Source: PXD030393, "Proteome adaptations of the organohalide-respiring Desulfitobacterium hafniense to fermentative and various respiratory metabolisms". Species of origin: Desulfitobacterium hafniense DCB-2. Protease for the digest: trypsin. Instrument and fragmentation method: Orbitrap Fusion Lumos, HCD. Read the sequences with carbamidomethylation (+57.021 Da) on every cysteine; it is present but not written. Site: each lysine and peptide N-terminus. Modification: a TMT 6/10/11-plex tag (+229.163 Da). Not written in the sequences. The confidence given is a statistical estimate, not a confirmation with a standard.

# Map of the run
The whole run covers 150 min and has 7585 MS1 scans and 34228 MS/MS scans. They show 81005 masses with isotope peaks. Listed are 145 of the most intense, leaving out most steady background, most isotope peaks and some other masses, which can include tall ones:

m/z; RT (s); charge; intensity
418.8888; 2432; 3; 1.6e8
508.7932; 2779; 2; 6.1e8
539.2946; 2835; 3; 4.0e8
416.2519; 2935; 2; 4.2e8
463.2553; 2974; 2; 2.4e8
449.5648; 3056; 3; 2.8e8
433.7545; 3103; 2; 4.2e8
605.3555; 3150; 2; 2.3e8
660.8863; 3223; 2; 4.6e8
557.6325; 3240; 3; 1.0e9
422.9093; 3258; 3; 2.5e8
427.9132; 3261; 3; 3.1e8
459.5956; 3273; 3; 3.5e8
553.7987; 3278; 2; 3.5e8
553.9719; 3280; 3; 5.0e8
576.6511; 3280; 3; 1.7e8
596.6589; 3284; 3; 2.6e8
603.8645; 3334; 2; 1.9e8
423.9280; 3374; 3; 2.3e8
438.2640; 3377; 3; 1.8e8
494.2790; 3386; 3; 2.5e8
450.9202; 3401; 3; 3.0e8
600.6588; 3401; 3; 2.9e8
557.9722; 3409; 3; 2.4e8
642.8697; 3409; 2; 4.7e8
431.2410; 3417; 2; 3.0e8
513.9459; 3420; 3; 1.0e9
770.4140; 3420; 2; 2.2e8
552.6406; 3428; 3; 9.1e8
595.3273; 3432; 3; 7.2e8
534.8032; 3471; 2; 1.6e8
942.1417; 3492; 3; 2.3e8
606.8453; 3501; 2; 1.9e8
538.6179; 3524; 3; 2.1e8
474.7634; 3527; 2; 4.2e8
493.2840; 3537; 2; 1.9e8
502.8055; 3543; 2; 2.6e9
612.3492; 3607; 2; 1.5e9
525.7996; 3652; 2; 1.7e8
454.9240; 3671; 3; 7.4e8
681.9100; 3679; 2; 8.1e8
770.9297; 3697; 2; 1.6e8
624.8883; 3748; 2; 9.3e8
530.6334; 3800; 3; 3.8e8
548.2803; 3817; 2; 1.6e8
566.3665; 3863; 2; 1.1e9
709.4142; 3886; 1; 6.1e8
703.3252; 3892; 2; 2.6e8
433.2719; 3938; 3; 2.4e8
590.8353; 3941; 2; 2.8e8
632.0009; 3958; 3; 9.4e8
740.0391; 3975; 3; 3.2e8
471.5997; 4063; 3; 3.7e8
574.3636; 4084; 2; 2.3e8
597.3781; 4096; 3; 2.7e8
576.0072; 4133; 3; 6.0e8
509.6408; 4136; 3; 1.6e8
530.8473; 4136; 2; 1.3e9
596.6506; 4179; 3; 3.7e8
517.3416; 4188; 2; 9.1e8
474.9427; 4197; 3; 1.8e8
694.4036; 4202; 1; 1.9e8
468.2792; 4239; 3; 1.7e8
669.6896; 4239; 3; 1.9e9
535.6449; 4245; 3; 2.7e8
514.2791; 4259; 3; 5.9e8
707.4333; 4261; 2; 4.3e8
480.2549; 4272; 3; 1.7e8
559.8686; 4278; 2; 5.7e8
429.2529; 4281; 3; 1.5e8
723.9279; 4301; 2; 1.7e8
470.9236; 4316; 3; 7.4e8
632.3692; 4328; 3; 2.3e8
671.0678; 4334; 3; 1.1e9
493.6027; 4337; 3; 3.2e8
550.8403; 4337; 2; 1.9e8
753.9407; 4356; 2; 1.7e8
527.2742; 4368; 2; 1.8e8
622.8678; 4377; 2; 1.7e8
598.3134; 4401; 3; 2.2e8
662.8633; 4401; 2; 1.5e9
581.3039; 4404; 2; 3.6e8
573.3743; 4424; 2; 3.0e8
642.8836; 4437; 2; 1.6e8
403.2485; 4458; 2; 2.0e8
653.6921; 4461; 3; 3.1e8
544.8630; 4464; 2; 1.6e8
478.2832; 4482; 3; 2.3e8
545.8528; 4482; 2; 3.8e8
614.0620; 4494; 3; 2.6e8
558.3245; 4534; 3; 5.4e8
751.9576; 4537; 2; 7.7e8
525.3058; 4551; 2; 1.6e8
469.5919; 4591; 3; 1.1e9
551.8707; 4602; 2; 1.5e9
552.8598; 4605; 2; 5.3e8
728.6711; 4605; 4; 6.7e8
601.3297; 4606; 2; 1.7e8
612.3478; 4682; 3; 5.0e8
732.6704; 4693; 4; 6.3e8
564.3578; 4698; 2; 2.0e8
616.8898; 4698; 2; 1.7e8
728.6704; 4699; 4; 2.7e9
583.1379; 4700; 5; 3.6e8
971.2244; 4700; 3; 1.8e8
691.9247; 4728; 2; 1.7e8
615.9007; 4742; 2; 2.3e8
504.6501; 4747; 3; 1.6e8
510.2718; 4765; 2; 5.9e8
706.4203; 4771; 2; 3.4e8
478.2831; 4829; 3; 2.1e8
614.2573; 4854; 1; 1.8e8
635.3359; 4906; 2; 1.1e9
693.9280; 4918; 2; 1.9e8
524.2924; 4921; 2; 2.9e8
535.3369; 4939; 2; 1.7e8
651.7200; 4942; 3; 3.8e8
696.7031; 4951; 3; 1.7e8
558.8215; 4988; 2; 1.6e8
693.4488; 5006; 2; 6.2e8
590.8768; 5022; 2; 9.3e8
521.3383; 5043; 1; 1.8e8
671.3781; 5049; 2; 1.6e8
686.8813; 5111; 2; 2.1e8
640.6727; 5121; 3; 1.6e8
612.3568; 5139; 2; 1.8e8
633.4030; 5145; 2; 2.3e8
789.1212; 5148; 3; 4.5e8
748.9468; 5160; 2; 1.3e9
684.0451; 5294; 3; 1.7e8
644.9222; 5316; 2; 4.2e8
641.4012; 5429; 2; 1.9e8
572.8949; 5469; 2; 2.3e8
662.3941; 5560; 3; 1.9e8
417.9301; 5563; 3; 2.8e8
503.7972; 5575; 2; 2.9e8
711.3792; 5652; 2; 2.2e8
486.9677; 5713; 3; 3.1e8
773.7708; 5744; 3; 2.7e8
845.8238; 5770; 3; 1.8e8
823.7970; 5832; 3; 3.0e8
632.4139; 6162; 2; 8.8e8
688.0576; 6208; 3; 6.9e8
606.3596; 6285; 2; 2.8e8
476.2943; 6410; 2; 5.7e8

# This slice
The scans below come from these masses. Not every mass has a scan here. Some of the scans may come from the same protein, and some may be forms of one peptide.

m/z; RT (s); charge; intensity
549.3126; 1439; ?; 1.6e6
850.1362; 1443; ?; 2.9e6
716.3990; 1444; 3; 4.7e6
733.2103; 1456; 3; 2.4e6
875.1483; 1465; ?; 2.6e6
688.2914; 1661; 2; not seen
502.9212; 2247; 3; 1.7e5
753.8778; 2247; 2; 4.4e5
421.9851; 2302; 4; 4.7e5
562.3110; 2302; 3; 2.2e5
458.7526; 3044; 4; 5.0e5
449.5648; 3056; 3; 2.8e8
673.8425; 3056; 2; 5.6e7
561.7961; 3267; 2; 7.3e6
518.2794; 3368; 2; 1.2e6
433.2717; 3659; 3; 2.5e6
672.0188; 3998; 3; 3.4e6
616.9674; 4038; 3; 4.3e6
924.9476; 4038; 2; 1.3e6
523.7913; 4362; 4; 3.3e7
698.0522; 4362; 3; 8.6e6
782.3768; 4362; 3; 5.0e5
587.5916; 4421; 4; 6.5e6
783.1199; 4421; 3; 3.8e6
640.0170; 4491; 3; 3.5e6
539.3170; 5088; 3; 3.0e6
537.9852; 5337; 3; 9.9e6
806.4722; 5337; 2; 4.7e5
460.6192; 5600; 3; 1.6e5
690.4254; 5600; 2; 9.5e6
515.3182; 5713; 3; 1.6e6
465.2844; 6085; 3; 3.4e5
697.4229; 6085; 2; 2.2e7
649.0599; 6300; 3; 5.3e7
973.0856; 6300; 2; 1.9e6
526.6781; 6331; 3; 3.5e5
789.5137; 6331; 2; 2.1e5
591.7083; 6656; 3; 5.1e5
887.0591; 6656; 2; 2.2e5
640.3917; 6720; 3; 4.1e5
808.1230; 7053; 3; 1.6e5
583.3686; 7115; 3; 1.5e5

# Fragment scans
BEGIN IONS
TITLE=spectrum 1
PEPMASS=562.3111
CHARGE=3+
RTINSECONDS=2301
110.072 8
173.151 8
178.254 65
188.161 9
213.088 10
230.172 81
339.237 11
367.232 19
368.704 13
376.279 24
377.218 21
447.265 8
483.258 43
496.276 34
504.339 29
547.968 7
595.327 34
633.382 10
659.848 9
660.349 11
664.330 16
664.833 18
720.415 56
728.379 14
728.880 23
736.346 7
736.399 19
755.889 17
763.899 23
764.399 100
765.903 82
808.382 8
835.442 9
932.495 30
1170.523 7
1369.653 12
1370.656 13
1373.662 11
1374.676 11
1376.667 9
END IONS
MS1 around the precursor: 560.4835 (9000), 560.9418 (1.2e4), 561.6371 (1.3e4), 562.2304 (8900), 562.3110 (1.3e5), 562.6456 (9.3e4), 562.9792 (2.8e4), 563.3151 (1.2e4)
Fragment annotation: 230.172 -> intact tag, 720.415 -> y4, 483.258 -> b6^2+, 595.327 -> y8^2+, 496.276 -> b2, 932.495 -> y6, 504.339 -> y2, 376.279 -> y1, 377.218 -> b4^2+, 367.232 -> b1, 736.399 -> b4-NH3, 368.704 -> b4-NH3^2+, 660.349 -> y9^2+ M+1, 339.237 -> a1, 633.382 -> y3, 659.848 -> y9^2+, 835.442 -> y5, 110.072 -> Imm-H
Hits: {"HETRPDSEQK": "99%"}

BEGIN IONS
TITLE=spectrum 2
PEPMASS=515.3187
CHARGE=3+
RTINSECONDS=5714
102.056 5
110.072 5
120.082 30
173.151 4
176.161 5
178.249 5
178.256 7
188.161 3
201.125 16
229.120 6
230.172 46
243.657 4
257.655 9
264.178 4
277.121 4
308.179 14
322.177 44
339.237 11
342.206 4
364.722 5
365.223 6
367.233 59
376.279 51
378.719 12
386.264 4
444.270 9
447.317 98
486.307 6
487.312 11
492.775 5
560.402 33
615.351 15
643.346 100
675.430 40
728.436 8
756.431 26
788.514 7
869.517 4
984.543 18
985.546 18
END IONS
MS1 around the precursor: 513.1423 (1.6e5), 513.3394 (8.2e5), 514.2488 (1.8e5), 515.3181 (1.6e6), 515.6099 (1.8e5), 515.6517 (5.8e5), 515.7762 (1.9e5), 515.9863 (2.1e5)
Fragment annotation: 643.346 -> b3, 447.317 -> y2, 367.233 -> b1, 376.279 -> y1, 230.172 -> intact tag, 322.177 -> b3^2+, 675.430 -> y4, 560.402 -> y3, 120.082 -> Imm-F, 756.431 -> b4, 985.546 -> b6 M+1, 984.543 -> b6, 201.125 -> internal-LD-CO, 615.351 -> a3, 378.719 -> b4^2+, 339.237 -> a1, 257.655 -> b2^2+, 728.436 -> a4, 788.514 -> y5, 486.307 -> a2, 229.120 -> internal-LD, 102.056 -> Imm-E, 492.775 -> b6^2+, 110.072 -> Imm-H, 277.121 -> internal-FE, 342.206 -> internal-ILD, 869.517 -> b5
Hits: {"HFEILDIAK": "99%"}

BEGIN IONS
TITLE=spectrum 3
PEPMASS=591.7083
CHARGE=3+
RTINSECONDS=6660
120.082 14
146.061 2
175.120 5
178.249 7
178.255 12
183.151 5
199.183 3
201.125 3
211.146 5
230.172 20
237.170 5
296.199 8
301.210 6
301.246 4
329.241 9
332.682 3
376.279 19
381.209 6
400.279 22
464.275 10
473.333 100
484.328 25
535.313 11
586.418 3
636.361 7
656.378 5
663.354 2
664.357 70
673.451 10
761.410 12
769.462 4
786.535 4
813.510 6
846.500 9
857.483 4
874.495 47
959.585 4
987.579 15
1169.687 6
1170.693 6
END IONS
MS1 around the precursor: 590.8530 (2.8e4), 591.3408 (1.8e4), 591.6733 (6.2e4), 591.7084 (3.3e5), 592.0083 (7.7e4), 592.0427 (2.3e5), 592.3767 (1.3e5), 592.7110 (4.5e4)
Fragment annotation: 473.333 -> y2, 664.357 -> b4, 874.495 -> b6, 230.172 -> intact tag, 376.279 -> y1, 987.579 -> b7, 761.410 -> b5, 535.313 -> b3, 464.275 -> b2, 673.451 -> y4, 846.500 -> a6, 636.361 -> a4, 301.210 -> b1, 1170.693 -> b9-H2O M+1, 1169.687 -> b9-H2O, 237.170 -> y2^2+, 183.151 -> internal-PL-CO, 211.146 -> internal-PL, 959.585 -> a7, 786.535 -> y5, 201.125 -> internal-IS, 586.418 -> y3
Hits: {"AYAEPLLISIPK": "99%"}

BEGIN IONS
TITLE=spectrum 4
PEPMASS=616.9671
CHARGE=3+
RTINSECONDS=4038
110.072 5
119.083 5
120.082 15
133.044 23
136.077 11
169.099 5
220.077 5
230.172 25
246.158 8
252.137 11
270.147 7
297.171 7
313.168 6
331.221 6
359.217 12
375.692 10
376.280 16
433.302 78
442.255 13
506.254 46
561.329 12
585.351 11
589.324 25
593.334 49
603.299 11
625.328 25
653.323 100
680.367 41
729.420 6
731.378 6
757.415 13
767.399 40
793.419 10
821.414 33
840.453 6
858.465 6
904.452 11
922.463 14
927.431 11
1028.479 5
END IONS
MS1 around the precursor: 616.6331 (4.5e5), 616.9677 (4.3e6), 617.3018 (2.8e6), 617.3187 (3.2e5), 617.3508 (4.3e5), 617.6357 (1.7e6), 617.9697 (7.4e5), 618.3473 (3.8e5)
Fragment annotation: 653.323 -> b3, 433.302 -> y2, 593.334 -> y3, 506.254 -> b2, 680.367 -> y4, 767.399 -> y5, 821.414 -> b5, 625.328 -> a3, 589.324 -> b3-CH4SO, 230.172 -> intact tag, 133.044 -> Imm-C(cam), 376.280 -> y1, 120.082 -> Imm-F, 922.463 -> b6, 442.255 -> b2-CH4SO, 757.415 -> b5-CH4SO, 359.217 -> b1, 904.452 -> b6-H2O, 927.431 -> y6, 252.137 -> internal-PAT-H2O, 375.692 -> y5-NH3^2+, 793.419 -> a5, 297.171 -> y3^2+, 270.147 -> internal-PAT, 858.465 -> b6-CH4SO, 331.221 -> a1, 1028.479 -> y7, 169.099 -> internal-PA
Hits: {"EM[Oxidation]FPATCSSCGK": "99%"}

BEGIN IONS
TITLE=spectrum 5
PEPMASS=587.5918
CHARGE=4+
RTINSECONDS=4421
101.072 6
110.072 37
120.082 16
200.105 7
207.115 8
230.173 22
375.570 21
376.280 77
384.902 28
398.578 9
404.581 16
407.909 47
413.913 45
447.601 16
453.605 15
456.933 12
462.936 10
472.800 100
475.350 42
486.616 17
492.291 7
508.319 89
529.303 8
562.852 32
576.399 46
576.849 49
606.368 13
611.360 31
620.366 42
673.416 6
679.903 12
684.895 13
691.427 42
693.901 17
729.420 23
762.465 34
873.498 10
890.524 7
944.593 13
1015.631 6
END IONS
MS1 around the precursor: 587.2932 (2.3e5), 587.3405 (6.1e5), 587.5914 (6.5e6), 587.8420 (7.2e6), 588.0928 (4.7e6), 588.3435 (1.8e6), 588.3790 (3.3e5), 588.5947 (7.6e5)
Fragment annotation: 472.800 -> b4^2+, 508.319 -> b5^2+, 376.280 -> y1, 576.849 -> b6^2+, 576.399 -> y3, 413.913 -> b7^3+, 620.366 -> b7^2+, 691.427 -> y4, 475.350 -> y2, 110.072 -> Imm-H, 762.465 -> y5, 611.360 -> b7-H2O^2+, 384.902 -> b6^3+, 729.420 -> b9^2+, 230.173 -> intact tag, 486.616 -> b9^3+, 693.901 -> b8^2+, 120.082 -> Imm-F, 684.895 -> b8-H2O^2+, 944.593 -> b4, 462.936 -> b8^3+, 873.498 -> y6-NH3, 529.303 -> b10^3+, 890.524 -> y6, 200.105 -> internal-AQ, 1015.631 -> b5, 673.416 -> y4-H2O, 101.072 -> Imm-Q
Hits: {"LKEDAHSFAQADTVK": "99%"}

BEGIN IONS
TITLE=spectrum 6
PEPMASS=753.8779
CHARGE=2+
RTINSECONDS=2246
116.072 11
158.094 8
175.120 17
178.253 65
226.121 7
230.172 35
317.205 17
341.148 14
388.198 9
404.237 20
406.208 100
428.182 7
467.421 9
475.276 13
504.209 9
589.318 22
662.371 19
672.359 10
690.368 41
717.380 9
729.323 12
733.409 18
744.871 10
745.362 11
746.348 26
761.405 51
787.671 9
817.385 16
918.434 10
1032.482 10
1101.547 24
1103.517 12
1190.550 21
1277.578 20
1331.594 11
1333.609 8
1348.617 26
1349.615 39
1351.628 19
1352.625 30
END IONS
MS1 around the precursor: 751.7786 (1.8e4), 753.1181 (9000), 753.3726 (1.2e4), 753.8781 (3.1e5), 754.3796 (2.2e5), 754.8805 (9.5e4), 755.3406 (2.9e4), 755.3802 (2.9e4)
Fragment annotation: 406.208 -> y4, 761.405 -> b6, 690.368 -> b5, 230.172 -> intact tag, 746.348 -> y7, 1101.547 -> b9, 589.318 -> b4, 1190.550 -> y12, 404.237 -> b2, 662.371 -> a5, 733.409 -> a6, 175.120 -> y1, 317.205 -> b1, 817.385 -> y8, 341.148 -> internal-PQD, 475.276 -> b3, 729.323 -> y7-NH3, 1103.517 -> y11, 745.362 -> precursor-NH3^2+, 918.434 -> y9, 744.871 -> precursor-H2O^2+, 1032.482 -> y10, 672.359 -> b5-H2O, 388.198 -> y4-H2O, 504.209 -> y5-NH3, 158.094 -> y1-NH3, 428.182 -> internal-PQDS, 226.121 -> internal-PQ
Hits: {"SSANTAPQDSGSR": "99%"}

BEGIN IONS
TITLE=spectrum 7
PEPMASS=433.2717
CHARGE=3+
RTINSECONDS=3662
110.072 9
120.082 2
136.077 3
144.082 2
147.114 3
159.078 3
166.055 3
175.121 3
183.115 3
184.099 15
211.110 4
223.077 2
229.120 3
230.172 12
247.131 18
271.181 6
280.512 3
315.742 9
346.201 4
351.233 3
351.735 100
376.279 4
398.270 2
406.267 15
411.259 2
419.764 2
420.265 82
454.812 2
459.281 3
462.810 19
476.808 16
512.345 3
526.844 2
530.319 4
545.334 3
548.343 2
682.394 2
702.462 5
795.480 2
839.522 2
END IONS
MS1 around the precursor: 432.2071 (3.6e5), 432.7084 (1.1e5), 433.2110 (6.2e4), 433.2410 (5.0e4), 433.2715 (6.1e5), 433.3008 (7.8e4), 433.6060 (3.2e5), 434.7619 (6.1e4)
Fragment annotation: none
Hits: none found

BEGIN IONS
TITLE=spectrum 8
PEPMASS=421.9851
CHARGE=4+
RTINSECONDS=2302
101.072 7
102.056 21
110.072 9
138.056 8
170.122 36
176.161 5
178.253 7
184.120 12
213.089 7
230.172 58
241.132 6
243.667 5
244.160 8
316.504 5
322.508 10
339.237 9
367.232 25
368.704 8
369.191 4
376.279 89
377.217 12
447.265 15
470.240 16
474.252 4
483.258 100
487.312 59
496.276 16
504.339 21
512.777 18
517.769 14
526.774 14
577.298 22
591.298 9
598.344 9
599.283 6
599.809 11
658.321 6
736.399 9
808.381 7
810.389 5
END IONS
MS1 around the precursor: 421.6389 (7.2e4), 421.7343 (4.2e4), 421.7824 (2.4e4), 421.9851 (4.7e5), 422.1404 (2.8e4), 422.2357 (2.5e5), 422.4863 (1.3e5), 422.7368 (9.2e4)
Same neutral mass as scan 1, in a different charge state and at about the same time. Shared peaks include that scan's b1, b2, b4^2+, b6^2+, y1 and y2.
Fragment annotation: 483.258 -> b6^2+, 376.279 -> y1, 487.312 -> y2-NH3, 230.172 -> intact tag, 367.232 -> b1, 102.056 -> Imm-E, 504.339 -> y2, 496.276 -> b2, 470.240 -> internal-TRPD, 517.769 -> b7-H2O^2+, 526.774 -> b7^2+, 184.120 -> b1^2+, 377.217 -> b4^2+, 322.508 -> b6^3+, 339.237 -> a1, 736.399 -> b4-NH3, 591.298 -> b8^2+, 110.072 -> Imm-H, 368.704 -> b4-NH3^2+, 244.160 -> y2-NH3^2+, 213.089 -> internal-PD, 101.072 -> Imm-Q, 369.191 -> internal-RPD, 474.252 -> b6-H2O^2+
Hits: {"HETRPDSEQK": "99%"}

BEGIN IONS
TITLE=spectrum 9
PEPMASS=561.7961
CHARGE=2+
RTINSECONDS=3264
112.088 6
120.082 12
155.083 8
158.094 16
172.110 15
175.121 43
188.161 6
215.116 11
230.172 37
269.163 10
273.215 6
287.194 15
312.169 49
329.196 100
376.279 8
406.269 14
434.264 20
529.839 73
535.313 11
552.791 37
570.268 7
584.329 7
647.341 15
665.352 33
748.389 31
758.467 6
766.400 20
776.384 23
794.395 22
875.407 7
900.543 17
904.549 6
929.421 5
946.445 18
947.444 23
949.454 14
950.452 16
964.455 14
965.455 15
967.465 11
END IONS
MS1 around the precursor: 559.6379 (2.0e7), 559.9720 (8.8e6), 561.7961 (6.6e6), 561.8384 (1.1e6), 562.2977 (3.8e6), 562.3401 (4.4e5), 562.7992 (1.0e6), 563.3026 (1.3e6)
Fragment annotation: none
Hits: unknown

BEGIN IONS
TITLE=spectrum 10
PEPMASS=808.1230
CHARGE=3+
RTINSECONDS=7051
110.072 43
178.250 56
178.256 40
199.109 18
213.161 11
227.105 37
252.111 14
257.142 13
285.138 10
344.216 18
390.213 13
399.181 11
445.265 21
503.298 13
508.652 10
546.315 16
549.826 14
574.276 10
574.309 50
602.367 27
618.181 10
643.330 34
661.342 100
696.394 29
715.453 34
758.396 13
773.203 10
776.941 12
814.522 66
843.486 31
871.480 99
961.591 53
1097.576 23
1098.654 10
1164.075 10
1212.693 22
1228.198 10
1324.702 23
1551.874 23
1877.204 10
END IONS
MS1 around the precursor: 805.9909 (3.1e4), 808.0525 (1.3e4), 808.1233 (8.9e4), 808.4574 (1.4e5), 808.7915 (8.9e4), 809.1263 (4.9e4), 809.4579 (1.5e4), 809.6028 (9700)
Fragment annotation: 661.342 -> b4, 871.480 -> b6, 814.522 -> y7, 961.591 -> y8, 574.309 -> b3, 110.072 -> Imm-H, 227.105 -> internal-PE, 715.453 -> y6, 643.330 -> b4-H2O, 843.486 -> a6, 602.367 -> y5, 1097.576 -> b8, 1551.874 -> y13, 1324.702 -> b10, 1212.693 -> y10, 445.265 -> b2, 199.109 -> internal-PE-CO, 344.216 -> b1, 546.315 -> a3, 252.111 -> internal-NH, 549.826 -> y9^2+, 758.396 -> b5, 257.142 -> internal-HF-CO, 390.213 -> y3, 503.298 -> y4, 399.181 -> internal-NHF, 213.161 -> internal-VL, 1098.654 -> y9, 285.138 -> internal-HF
Hits: {"NTESPIPELNHFVLVLTNR": "99%"}

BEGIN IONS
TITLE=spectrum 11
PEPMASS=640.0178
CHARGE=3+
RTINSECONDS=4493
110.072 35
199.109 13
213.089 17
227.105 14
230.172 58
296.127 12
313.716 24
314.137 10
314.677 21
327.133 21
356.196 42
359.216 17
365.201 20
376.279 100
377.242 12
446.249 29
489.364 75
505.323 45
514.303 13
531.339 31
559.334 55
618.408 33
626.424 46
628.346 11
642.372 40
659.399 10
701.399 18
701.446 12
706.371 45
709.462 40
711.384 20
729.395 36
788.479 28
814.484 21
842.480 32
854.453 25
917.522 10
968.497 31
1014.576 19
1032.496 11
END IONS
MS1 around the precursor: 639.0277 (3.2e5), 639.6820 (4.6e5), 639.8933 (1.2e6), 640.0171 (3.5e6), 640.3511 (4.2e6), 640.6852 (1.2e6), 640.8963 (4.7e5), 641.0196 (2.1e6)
Fragment annotation: 376.279 -> y1, 489.364 -> y2, 230.172 -> intact tag, 559.334 -> b3, 626.424 -> y3, 706.371 -> b4, 709.462 -> y4-CH4SO, 642.372 -> b4-CH4SO, 110.072 -> Imm-H, 968.497 -> b7-CH4SO, 531.339 -> a3, 446.249 -> b2, 854.453 -> b6-CH4SO, 313.716 -> y3^2+, 327.133 -> internal-PDN, 359.216 -> b1, 213.089 -> internal-PD, 1032.496 -> b7
Hits: {"ESIM[Oxidation]PDNIM[Oxidation]HLK": "99%"}

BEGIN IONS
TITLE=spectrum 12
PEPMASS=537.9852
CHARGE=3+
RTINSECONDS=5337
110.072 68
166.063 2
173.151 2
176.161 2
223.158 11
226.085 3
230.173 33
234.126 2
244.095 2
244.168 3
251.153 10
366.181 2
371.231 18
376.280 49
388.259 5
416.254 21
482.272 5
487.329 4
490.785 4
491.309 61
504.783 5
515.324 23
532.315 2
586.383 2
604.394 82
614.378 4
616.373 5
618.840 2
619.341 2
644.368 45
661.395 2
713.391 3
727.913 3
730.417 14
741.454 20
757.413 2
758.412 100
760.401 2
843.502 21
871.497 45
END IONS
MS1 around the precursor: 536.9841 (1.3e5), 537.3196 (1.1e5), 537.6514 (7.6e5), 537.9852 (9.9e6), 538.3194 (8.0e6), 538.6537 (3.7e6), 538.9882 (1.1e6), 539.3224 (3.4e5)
Fragment annotation: 758.412 -> b4, 604.394 -> y3, 110.072 -> Imm-H, 491.309 -> y2, 376.280 -> y1, 644.368 -> b3, 871.497 -> b5, 230.173 -> intact tag, 515.324 -> b2, 843.502 -> a5, 416.254 -> b1, 741.454 -> y4, 371.231 -> y4^2+, 730.417 -> a4, 223.158 -> internal-LH-CO, 251.153 -> internal-LH, 504.783 -> b6^2+, 616.373 -> a3, 388.259 -> a1, 487.329 -> a2, 226.085 -> internal-EN-H2O, 619.341 -> b8^2+ M+1, 618.840 -> b8^2+, 244.095 -> internal-EN, 532.315 -> precursor-NH3^3+, 586.383 -> y3-H2O, 366.181 -> internal-HLD
Hits: {"WVENLHLDK": "99%"}

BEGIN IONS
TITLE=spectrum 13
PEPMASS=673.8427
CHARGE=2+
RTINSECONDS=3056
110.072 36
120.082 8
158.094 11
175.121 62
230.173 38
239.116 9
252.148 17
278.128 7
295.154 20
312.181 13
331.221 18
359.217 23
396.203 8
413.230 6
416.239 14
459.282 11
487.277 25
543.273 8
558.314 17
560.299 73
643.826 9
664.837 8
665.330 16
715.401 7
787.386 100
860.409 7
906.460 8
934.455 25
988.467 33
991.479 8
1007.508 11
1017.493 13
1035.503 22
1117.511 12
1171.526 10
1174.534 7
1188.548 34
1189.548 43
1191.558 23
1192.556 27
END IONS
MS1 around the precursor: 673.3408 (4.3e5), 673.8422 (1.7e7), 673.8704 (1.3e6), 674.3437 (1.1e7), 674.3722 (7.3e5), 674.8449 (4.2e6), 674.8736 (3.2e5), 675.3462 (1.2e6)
Fragment annotation: 787.386 -> b6, 560.299 -> y4, 175.121 -> y1, 230.173 -> intact tag, 110.072 -> Imm-H, 988.467 -> y9, 934.455 -> b7, 487.277 -> b3, 359.217 -> b1, 1035.503 -> b8, 295.154 -> y2-NH3, 331.221 -> a1, 558.314 -> b4, 665.330 -> precursor-NH3^2+, 416.239 -> b2, 312.181 -> y2, 1017.493 -> b8-H2O, 459.282 -> a3, 158.094 -> y1-NH3, 1007.508 -> a8, 239.116 -> internal-TH, 396.203 -> y3-NH3, 664.837 -> precursor-H2O^2+, 120.082 -> Imm-F, 543.273 -> y4-NH3, 906.460 -> a7, 860.409 -> y7, 413.230 -> y3
Hits: {"EGAANDFTHR": "99%"}

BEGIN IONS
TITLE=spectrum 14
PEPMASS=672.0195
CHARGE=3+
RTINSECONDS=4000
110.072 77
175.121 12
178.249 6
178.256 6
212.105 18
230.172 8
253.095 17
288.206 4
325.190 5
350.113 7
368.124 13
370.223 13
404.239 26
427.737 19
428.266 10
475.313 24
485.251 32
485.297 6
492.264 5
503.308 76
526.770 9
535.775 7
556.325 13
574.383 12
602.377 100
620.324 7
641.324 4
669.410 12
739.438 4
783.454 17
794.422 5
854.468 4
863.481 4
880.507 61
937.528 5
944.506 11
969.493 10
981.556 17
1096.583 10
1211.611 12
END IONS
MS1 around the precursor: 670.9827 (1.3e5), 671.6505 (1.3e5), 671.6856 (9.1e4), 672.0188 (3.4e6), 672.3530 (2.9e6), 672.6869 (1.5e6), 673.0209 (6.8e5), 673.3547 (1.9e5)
Fragment annotation: 110.072 -> Imm-H, 427.737 -> b6^2+, 175.121 -> y1, 944.506 -> y7, 526.770 -> b8-H2O^2+, 230.172 -> intact tag, 535.775 -> b8^2+, 492.264 -> b7^2+, 854.468 -> b6
Hits: {"LESASHESDRLEQQR": "60%"}

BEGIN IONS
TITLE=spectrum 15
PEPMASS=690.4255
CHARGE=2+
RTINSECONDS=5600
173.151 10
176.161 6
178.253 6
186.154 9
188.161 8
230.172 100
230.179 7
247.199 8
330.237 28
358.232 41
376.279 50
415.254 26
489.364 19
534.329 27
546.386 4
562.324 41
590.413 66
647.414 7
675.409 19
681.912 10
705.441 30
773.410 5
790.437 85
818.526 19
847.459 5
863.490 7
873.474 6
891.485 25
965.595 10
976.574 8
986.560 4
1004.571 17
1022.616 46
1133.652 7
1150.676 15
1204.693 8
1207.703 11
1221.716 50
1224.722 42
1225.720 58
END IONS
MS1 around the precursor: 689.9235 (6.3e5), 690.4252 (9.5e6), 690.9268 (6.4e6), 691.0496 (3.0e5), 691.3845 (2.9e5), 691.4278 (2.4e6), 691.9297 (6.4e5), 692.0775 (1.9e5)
Fragment annotation: 230.172 -> intact tag, 790.437 -> b5, 590.413 -> y3, 376.279 -> y1, 1022.616 -> y7, 562.324 -> b3, 358.232 -> b1, 705.441 -> y4, 330.237 -> a1, 534.329 -> a3, 415.254 -> b2, 891.485 -> b6, 818.526 -> y5, 489.364 -> y2, 675.409 -> b4, 1004.571 -> b7, 681.912 -> precursor-NH3^2+, 965.595 -> y6, 976.574 -> a7, 863.490 -> a6, 647.414 -> a4, 873.474 -> b6-H2O, 773.410 -> b5-NH3, 986.560 -> b7-H2O
Hits: {"QGFLDTLK": "99%"}

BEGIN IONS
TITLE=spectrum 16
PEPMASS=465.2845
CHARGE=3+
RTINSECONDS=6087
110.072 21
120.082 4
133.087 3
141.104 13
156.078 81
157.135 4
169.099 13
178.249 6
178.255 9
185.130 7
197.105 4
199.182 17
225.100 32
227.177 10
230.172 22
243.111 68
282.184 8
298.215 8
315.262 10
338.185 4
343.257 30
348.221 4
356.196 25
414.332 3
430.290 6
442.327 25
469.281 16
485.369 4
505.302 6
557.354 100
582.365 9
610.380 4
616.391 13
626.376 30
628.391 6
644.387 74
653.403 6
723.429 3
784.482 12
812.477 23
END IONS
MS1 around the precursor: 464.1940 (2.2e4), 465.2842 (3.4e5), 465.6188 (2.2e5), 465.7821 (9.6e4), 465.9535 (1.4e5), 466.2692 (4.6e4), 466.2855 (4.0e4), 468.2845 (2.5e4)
Fragment annotation: 557.354 -> b3, 156.078 -> y1, 644.387 -> b4, 243.111 -> y2, 225.100 -> y2-H2O, 626.376 -> b4-H2O, 343.257 -> b1, 442.327 -> b2, 356.196 -> y3, 812.477 -> b6, 230.172 -> intact tag, 110.072 -> Imm-H, 199.182 -> internal-II-CO, 469.281 -> y4, 169.099 -> internal-PA, 141.104 -> internal-PA-CO, 616.391 -> a4, 784.482 -> a6, 227.177 -> internal-II, 315.262 -> a1, 582.365 -> y5, 282.184 -> internal-PAI, 298.215 -> internal-AII, 185.130 -> internal-AI, 653.403 -> y6, 338.185 -> y3-H2O, 157.135 -> internal-AI-CO, 414.332 -> a2, 723.429 -> b5-H2O
Hits: {"LVDSPAIILSH": "99%"}

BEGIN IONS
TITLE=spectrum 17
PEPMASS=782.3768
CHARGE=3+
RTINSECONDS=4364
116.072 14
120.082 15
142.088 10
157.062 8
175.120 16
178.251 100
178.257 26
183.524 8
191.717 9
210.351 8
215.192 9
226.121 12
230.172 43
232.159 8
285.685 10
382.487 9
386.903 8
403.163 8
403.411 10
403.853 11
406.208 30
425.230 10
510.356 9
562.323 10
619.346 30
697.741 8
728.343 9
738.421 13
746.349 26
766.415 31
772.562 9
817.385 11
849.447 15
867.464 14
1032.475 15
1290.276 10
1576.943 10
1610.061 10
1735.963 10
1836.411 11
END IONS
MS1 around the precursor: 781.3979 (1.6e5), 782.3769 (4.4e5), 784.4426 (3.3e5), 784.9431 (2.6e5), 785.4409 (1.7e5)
Against scan 6, the neutral mass is about 838.37 Da heavier. The peaks in common include that scan's y1, y4, y7, y8 and y10.
Fragment annotation: 230.172 -> intact tag, 766.415 -> b6, 406.208 -> y4, 619.346 -> b5, 746.349 -> y7, 175.120 -> y1, 1032.475 -> y10, 120.082 -> Imm-F, 849.447 -> b7-H2O, 867.464 -> b7, 738.421 -> a6, 817.385 -> y8, 562.323 -> b4, 728.343 -> y7-H2O
Hits: {"GFGAGFTSNSSANTAPQDSGSR": "90%"}

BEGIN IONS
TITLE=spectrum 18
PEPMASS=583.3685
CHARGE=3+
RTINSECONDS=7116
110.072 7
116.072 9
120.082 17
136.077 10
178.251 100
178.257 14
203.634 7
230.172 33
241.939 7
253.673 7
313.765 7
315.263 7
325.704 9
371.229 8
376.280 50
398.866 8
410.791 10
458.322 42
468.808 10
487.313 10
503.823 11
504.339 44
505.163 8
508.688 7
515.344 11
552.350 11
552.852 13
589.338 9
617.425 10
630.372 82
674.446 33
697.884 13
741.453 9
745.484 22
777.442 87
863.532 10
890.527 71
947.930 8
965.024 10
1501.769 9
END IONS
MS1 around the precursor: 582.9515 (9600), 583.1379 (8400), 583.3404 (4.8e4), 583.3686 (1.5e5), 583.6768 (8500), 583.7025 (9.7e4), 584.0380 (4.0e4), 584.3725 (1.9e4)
Fragment annotation: 777.442 -> b5, 630.372 -> b4, 890.527 -> b6, 376.280 -> y1, 504.339 -> y2, 230.172 -> intact tag, 674.446 -> y4, 745.484 -> y5, 120.082 -> Imm-F, 515.344 -> b3, 487.313 -> y2-NH3, 617.425 -> y3, 315.263 -> a1
Hits: {"IATDFLIAGLQK": "99%"}

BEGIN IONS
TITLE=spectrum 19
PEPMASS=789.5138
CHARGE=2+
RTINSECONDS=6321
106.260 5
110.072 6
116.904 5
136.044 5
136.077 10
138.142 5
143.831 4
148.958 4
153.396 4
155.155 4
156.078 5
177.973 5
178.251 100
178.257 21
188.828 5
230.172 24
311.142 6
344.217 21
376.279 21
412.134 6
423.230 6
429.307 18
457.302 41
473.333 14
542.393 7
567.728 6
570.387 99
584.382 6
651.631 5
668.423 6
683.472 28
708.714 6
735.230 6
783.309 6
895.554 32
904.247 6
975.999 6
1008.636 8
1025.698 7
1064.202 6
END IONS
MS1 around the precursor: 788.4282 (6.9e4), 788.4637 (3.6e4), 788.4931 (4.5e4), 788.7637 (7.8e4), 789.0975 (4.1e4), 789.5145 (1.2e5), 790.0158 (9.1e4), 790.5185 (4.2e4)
Fragment annotation: 570.387 -> b3, 457.302 -> b2, 895.554 -> b6, 683.472 -> b4, 230.172 -> intact tag, 376.279 -> y1, 344.217 -> b1, 429.307 -> a2, 473.333 -> y2, 1008.636 -> b7, 542.393 -> a3, 423.230 -> internal-PDLP
Hits: {"NILIPDLPPK": "99%"}

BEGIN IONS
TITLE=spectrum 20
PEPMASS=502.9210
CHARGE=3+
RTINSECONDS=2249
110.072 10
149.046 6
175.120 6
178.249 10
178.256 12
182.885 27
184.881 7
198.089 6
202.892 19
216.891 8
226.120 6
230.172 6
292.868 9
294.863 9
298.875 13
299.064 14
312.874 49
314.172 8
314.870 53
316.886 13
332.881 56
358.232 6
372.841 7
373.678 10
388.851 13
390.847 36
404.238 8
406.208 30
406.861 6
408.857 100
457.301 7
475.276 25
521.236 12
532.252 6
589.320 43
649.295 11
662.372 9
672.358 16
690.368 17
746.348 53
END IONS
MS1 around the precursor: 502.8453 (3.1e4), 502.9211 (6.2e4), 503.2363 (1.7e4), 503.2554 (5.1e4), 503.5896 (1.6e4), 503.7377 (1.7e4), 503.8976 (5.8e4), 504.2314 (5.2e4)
Same neutral mass as scan 6, at another charge and at about the same time. The peaks in common include scan 6's b2, b3, b4, b5, y1, y4 and y7.
Fragment annotation: 746.348 -> y7, 589.320 -> b4, 406.208 -> y4, 475.276 -> b3, 690.368 -> b5, 672.358 -> b5-H2O, 521.236 -> y5, 649.295 -> y6, 373.678 -> y7^2+, 662.372 -> a5, 404.238 -> b2, 175.120 -> y1, 230.172 -> intact tag
Hits: {"SSANTAPQDSGSR": "99%"}

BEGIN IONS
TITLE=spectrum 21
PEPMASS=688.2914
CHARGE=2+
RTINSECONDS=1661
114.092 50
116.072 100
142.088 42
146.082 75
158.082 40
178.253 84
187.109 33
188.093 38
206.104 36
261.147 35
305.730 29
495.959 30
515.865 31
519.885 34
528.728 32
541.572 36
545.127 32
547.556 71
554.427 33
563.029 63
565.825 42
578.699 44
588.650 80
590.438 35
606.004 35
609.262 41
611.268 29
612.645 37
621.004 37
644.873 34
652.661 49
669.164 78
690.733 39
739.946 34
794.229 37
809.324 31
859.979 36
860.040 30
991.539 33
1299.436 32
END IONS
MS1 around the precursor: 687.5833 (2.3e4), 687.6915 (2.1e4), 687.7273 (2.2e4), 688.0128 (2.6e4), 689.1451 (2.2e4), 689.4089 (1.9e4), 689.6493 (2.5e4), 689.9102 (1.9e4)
Fragment annotation: none
Hits: no peptide assigned

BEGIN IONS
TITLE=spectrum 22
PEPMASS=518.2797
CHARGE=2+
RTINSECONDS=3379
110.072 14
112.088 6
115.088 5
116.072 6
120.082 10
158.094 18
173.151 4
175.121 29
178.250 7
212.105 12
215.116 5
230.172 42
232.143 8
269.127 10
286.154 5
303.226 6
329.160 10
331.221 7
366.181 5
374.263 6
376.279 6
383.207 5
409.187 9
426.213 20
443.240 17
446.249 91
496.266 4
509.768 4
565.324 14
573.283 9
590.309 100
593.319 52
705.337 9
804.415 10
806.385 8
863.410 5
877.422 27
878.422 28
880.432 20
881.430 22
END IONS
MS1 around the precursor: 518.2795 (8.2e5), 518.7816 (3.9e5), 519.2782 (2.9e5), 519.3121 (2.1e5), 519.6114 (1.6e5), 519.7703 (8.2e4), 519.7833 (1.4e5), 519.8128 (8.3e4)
Fragment annotation: 590.309 -> y5, 446.249 -> b2, 593.319 -> b3, 230.172 -> intact tag, 175.121 -> y1, 426.213 -> y4-NH3, 158.094 -> y1-NH3, 443.240 -> y4, 565.324 -> a3, 212.105 -> internal-PN, 269.127 -> internal-PNG, 329.160 -> y3-NH3, 120.082 -> Imm-F, 804.415 -> b5, 573.283 -> y5-NH3, 705.337 -> y6, 232.143 -> y2, 331.221 -> b1, 112.088 -> Imm-R-NH3, 303.226 -> a1, 215.116 -> y2-NH3, 509.768 -> precursor-NH3^2+
Hits: {"TDFPNGR": "98%"}

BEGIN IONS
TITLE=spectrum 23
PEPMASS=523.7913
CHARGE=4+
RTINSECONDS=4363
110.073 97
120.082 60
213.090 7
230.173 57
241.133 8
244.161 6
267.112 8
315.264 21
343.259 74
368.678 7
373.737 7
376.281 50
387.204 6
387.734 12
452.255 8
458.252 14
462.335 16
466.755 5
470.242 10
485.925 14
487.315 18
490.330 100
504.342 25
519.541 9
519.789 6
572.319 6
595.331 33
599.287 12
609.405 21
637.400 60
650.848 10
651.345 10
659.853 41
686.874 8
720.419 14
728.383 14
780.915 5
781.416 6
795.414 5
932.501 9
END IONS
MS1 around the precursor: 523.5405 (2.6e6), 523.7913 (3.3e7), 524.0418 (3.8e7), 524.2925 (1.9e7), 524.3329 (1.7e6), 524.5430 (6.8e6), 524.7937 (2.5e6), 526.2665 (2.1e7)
Against scan 1, this peptide measures about 407.22 Da heavier. Shared peaks include that scan's y1, y2, y4, y6, y8^2+ and y9^2+. Moved by the same mass, divided by the ion's charge: that scan's b6^2+ to 686.874 (b9^2+ here).
Fragment annotation: 490.330 -> b2, 110.073 -> Imm-H, 343.259 -> b1, 120.082 -> Imm-F, 637.400 -> b3, 230.173 -> intact tag, 376.281 -> y1, 659.853 -> y9^2+, 595.331 -> y8^2+, 504.342 -> y2, 315.264 -> a1, 609.405 -> a3, 487.315 -> y2-NH3, 462.335 -> a2, 720.419 -> y4, 728.383 -> y10^2+, 485.925 -> y10^3+, 458.252 -> b9^3+, 387.734 -> b4^2+, 651.345 -> y9-NH3^2+, 470.242 -> internal-TRPD, 650.848 -> y9-H2O^2+, 519.541 -> precursor-NH3^4+, 932.501 -> y6, 686.874 -> b9^2+, 452.255 -> b5^2+, 267.112 -> internal-HE, 213.090 -> internal-PD, 387.204 -> internal-ETR, 572.319 -> b7-NH3^2+, 244.161 -> y2-NH3^2+, 519.789 -> precursor-NH3^4+ M+1, 466.755 -> y6^2+
Hits: {"LFFHETRPDSEQK": "99%"}

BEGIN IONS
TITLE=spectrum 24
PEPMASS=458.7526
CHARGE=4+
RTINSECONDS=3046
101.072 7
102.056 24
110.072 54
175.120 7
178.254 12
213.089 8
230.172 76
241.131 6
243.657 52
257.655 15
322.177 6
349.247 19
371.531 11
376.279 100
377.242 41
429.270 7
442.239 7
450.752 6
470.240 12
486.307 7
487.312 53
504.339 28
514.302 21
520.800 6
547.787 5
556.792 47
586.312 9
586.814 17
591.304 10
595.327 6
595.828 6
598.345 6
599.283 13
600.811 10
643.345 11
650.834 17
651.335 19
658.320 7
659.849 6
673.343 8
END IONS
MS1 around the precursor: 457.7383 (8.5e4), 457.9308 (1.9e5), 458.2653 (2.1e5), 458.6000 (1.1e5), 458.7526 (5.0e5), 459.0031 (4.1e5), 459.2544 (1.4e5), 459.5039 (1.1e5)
Against scan 1, the neutral mass is about 147.07 Da heavier. The peaks in common include that scan's y1, y2, y8^2+ and y9^2+. Moved by the same mass, divided by the ion's charge: scan 1's b1 to 514.302 (b2 here), b2 to 643.345 (b3 here), b4^2+ to 450.752 (b5^2+ here), b6^2+ to 556.792 (b7^2+ here).
Fragment annotation: 376.279 -> y1, 230.172 -> intact tag, 110.072 -> Imm-H, 487.312 -> y2-NH3, 556.792 -> b7^2+, 377.242 -> b1, 504.339 -> y2, 102.056 -> Imm-E, 514.302 -> b2, 651.335 -> y9-NH3^2+, 349.247 -> a1, 586.814 -> y8-NH3^2+, 257.655 -> b2^2+, 470.240 -> internal-TRPD, 371.531 -> b7^3+, 643.345 -> b3, 591.304 -> b8-H2O^2+, 213.089 -> internal-PD, 101.072 -> Imm-Q, 442.239 -> b5-NH3^2+, 486.307 -> a2, 322.177 -> b3^2+, 450.752 -> b5^2+, 595.828 -> y8^2+ M+1, 595.327 -> y8^2+, 659.849 -> y9^2+, 547.787 -> b7-H2O^2+
Hits: {"FHETRPDSEQK": "99%"}

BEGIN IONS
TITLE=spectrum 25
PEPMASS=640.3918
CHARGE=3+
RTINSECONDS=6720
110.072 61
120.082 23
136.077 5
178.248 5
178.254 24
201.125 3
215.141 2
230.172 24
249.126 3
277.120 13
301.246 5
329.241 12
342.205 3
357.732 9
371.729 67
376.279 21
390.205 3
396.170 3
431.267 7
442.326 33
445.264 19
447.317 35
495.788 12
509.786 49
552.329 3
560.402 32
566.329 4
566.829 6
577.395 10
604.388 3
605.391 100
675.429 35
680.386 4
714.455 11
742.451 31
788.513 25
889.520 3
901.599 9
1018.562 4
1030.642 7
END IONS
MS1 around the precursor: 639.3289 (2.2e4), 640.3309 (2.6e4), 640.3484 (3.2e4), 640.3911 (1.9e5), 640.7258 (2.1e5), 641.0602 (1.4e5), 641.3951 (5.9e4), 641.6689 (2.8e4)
Compared with scan 2, the neutral mass is about 375.22 Da heavier. Recurring here: scan 2's y1, y2, y3, y4 and y5. Moved by the same mass, divided by the ion's charge: scan 2's b1 to 742.451 (b4 here), b2^2+ to 445.264 (b5^2+ here), b3 to 1018.562 (b6 here), b3^2+ to 509.786 (b6^2+ here), b4^2+ to 566.329 (b7^2+ here).
Fragment annotation: 605.391 -> b3, 371.729 -> b4^2+, 110.072 -> Imm-H, 509.786 -> b6^2+, 447.317 -> y2, 675.429 -> y4, 442.326 -> b2, 560.402 -> y3, 742.451 -> b4, 788.513 -> y5, 230.172 -> intact tag, 120.082 -> Imm-F, 376.279 -> y1, 445.264 -> b5^2+, 277.120 -> internal-FE, 329.241 -> b1, 714.455 -> a4, 577.395 -> a3, 901.599 -> y6, 1030.642 -> y7, 301.246 -> a1, 136.077 -> Imm-Y, 566.329 -> b7^2+, 1018.562 -> b6, 680.386 -> b9^2+, 342.205 -> internal-ILD, 390.205 -> internal-FEI, 249.126 -> internal-FE-CO, 889.520 -> b5
Hits: {"VLYHFEILDIAK": "99%"}

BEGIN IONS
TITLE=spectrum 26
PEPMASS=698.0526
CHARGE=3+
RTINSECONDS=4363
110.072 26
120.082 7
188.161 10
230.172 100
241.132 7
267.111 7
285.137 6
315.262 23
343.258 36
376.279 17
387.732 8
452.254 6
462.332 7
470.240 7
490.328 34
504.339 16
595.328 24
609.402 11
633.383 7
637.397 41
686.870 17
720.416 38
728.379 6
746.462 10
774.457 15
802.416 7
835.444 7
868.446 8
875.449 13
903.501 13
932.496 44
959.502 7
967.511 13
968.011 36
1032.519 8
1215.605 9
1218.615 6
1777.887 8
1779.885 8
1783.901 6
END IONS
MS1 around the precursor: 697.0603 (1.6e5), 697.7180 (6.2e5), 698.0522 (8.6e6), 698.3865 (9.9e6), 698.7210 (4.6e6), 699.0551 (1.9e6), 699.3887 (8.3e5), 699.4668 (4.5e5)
Same neutral mass as scan 23, at another charge and at about the same time. Shared peaks include scan 23's b5^2+, b9^2+, y1, y2, y4, y6, y8^2+ and y10^2+.
Fragment annotation: 230.172 -> intact tag, 932.496 -> y6, 637.397 -> b3, 720.416 -> y4, 343.258 -> b1, 490.328 -> b2, 110.072 -> Imm-H, 595.328 -> y8^2+, 315.262 -> a1, 686.870 -> b9^2+, 376.279 -> y1, 504.339 -> y2, 774.457 -> b4, 875.449 -> y12^2+, 903.501 -> b5, 609.402 -> a3, 746.462 -> a4, 387.732 -> b4^2+, 267.111 -> internal-HE, 120.082 -> Imm-F, 835.444 -> y5, 470.240 -> internal-TRPD, 462.332 -> a2, 633.383 -> y3, 728.379 -> y10^2+, 452.254 -> b5^2+, 285.137 -> internal-FH
Hits: {"LFFHETRPDSEQK": "99%"}

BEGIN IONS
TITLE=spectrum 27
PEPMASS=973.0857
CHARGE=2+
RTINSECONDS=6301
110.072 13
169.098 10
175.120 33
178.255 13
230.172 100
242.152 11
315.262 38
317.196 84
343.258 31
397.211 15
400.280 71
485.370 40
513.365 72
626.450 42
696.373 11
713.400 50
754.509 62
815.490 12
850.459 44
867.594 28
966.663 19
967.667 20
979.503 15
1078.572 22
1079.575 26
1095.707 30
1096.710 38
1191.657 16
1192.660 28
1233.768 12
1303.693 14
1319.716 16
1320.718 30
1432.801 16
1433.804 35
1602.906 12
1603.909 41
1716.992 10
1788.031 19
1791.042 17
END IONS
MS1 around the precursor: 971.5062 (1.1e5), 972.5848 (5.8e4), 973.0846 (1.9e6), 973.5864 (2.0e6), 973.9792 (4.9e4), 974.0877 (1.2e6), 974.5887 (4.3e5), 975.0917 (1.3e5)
Fragment annotation: 230.172 -> intact tag, 317.196 -> y3, 513.365 -> b3, 400.280 -> b2, 754.509 -> b5, 713.400 -> y7, 850.459 -> y8, 626.450 -> b4, 485.370 -> a3, 315.262 -> a1, 1096.710 -> b8 M+1, 175.120 -> y1, 343.258 -> b1, 1095.707 -> b8, 867.594 -> b6, 1079.575 -> y10 M+1, 1078.572 -> y10, 967.667 -> b7 M+1, 966.663 -> b7, 1319.716 -> y12, 1191.657 -> y11, 1432.801 -> y13, 397.211 -> internal-PALD, 979.503 -> y9, 110.072 -> Imm-H, 1602.906 -> y15, 242.152 -> internal-IQ, 696.373 -> y7-NH3, 169.098 -> internal-PA
Hits: {"IGIIQIVEHPALDAAR": "99%"}

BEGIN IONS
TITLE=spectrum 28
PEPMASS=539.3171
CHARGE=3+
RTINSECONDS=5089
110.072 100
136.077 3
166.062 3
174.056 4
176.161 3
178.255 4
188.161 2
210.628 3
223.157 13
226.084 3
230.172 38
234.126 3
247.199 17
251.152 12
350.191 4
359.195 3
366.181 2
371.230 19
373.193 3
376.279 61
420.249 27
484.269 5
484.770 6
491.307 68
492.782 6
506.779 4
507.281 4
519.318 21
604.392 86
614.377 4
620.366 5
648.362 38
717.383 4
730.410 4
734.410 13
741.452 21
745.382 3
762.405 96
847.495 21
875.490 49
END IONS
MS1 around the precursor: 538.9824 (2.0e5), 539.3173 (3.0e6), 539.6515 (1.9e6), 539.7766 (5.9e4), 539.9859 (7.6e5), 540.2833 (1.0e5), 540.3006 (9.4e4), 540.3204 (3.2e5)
Compared with scan 12, the neutral mass is about 4.00 Da heavier. The peaks in common include scan 12's y1, y2, y3, y4 and y4^2+. Moved by the same mass: scan 12's b1 to 420.249, b2 to 519.318, b3 to 648.362, b4 to 762.405, b5 to 875.490.
Fragment annotation: 110.072 -> Imm-H, 762.405 -> b4, 604.392 -> y3, 491.307 -> y2, 376.279 -> y1, 875.490 -> b5, 230.172 -> intact tag, 648.362 -> b3, 420.249 -> b1, 519.318 -> b2, 741.452 -> y4, 847.495 -> a5, 371.230 -> y4^2+, 734.410 -> a4, 223.157 -> internal-LH-CO, 251.152 -> internal-LH, 620.366 -> a3, 507.281 -> b6^2+ M+1, 506.779 -> b6^2+, 745.382 -> b4-NH3, 366.181 -> internal-HLD
Hits: {"W[Trp->Kynurenin]VENLHLDK": "90%"}

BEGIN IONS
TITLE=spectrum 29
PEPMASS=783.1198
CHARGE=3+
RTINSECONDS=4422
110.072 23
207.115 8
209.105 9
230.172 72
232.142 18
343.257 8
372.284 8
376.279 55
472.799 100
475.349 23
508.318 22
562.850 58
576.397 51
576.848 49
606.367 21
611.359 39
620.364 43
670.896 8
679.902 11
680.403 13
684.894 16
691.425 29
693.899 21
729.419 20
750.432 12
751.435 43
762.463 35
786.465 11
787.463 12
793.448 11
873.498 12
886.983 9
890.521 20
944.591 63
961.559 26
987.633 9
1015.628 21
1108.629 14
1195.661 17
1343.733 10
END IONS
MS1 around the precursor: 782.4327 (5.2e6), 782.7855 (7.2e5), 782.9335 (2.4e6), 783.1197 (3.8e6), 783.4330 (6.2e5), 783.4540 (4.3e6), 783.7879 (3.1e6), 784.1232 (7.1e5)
The same neutral mass as scan 5, at another charge and at about the same time. Recurring here: that scan's b8^2+, b9^2+, y1, y2, y3, y4, y5 and y6.
Fragment annotation: 472.799 -> b4^2+, 230.172 -> intact tag, 944.591 -> b4, 376.279 -> y1, 576.397 -> y3, 576.848 -> b6^2+, 620.364 -> b7^2+, 611.359 -> b7-H2O^2+, 762.463 -> y5, 691.425 -> y4, 961.559 -> y7, 475.349 -> y2, 110.072 -> Imm-H, 508.318 -> b5^2+, 693.899 -> b8^2+, 1015.628 -> b5, 890.521 -> y6, 729.419 -> b9^2+, 1195.661 -> y9, 684.894 -> b8-H2O^2+, 1108.629 -> y8, 873.498 -> y6-NH3, 793.448 -> b10^2+, 209.105 -> internal-AH, 987.633 -> a5, 343.257 -> b1
Hits: {"LKEDAHSFAQADTVK": "99%"}

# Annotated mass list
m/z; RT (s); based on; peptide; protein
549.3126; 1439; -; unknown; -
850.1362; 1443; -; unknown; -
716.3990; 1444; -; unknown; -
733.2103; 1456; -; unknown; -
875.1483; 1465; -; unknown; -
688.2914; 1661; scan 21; unknown; -
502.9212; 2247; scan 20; SSANTAPQDSGSR; DUF4349 domain-containing protein (B8FXE2)
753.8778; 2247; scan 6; SSANTAPQDSGSR; DUF4349 domain-containing protein (B8FXE2)
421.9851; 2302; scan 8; HETRPDSEQK; DUF4349 domain-containing protein (B8FXE2)
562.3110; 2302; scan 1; HETRPDSEQK; DUF4349 domain-containing protein (B8FXE2)
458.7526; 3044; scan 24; FHETRPDSEQK; DUF4349 domain-containing protein (B8FXE2)
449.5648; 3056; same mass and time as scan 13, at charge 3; EGAANDFTHR; htpG
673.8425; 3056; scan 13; EGAANDFTHR; htpG
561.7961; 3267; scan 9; unknown; -
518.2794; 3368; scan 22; TDFPNGR; Uncharacterized protein (B8FZZ5)
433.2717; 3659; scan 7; unknown; -
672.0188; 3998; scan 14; LESASHESDRLEQQR (uncertain); histidine kinase (B8FSV5), if the peptide is right
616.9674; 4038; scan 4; EM[Oxidation]FPATCSSCGK; Uncharacterized protein (B8FZX6)
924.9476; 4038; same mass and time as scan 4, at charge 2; EM[Oxidation]FPATCSSCGK; Uncharacterized protein (B8FZX6)
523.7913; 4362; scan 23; LFFHETRPDSEQK; DUF4349 domain-containing protein (B8FXE2)
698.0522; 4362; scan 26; LFFHETRPDSEQK; DUF4349 domain-containing protein (B8FXE2)
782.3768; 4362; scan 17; GFGAGFTSNSSANTAPQDSGSR; DUF4349 domain-containing protein (B8FXE2)
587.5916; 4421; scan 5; LKEDAHSFAQADTVK; htpG
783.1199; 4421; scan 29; LKEDAHSFAQADTVK; htpG
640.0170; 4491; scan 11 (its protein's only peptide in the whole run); ESIM[Oxidation]PDNIM[Oxidation]HLK; ABC transporter ATP-binding protein (B8FVC2) (rests on one peptide)
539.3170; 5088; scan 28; W[Trp->Kynurenin]VENLHLDK; Phosphoribulokinase/uridine kinase (B8G016)
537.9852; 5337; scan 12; WVENLHLDK; Phosphoribulokinase/uridine kinase (B8G016)
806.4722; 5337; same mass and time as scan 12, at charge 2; WVENLHLDK; Phosphoribulokinase/uridine kinase (B8G016)
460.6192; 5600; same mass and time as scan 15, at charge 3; QGFLDTLK; ABC transporter substrate-binding protein (B8FXD3)
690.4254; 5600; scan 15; QGFLDTLK; ABC transporter substrate-binding protein (B8FXD3)
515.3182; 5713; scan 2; HFEILDIAK; Phosphoribulokinase/uridine kinase (B8G016)
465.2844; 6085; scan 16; LVDSPAIILSH; htpG
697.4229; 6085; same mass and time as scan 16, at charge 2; LVDSPAIILSH; htpG
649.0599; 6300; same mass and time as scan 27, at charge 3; IGIIQIVEHPALDAAR; ABC transporter substrate-binding protein (B8FXD3)
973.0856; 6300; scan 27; IGIIQIVEHPALDAAR; ABC transporter substrate-binding protein (B8FXD3)
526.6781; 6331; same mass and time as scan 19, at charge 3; NILIPDLPPK; DUF4349 domain-containing protein (B8FXE2)
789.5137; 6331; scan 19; NILIPDLPPK; DUF4349 domain-containing protein (B8FXE2)
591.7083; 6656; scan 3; AYAEPLLISIPK; Phosphoribulokinase/uridine kinase (B8G016)
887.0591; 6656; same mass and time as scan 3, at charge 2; AYAEPLLISIPK; Phosphoribulokinase/uridine kinase (B8G016)
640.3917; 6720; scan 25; VLYHFEILDIAK; Phosphoribulokinase/uridine kinase (B8G016)
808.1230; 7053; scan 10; NTESPIPELNHFVLVLTNR; Uncharacterized protein (B8FZZ5)
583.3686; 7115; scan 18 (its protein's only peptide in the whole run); IATDFLIAGLQK; Restriction modification system DNA specificity domain protein (B8FSH8) (rests on one peptide)

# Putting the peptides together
- Scans 1, 6, 8, 17, 19, 20, 23, 24 and 26: 6 peptides of DUF4349 domain-containing protein (Dhaf_2837, B8FXE2). These scans cover residues 21-33, 60-69 and 117-138 of its 439 residues.
- Scans 2, 3, 12, 25 and 28: 4 peptides of Phosphoribulokinase/uridine kinase (Dhaf_3054, B8G016). These scans cover residues 149-157, 410-421 and 435-446 of its 462 residues.
- Scans 5, 13, 16 and 29: 3 peptides of Chaperone protein HtpG (htpG, Q24VT7). These scans cover residues 180-194, 372-381 and 519-529 of its 614 residues.
- Scans 10 and 22: 2 peptides of Uncharacterized protein (Dhaf_3033, B8FZZ5). These scans cover residues 8-14 and 21-39 of its 104 residues.
- Scans 15 and 27: 2 peptides of ABC transporter substrate-binding protein (Dhaf_2828, B8FXD3). These scans cover residues 51-74 of its 341 residues.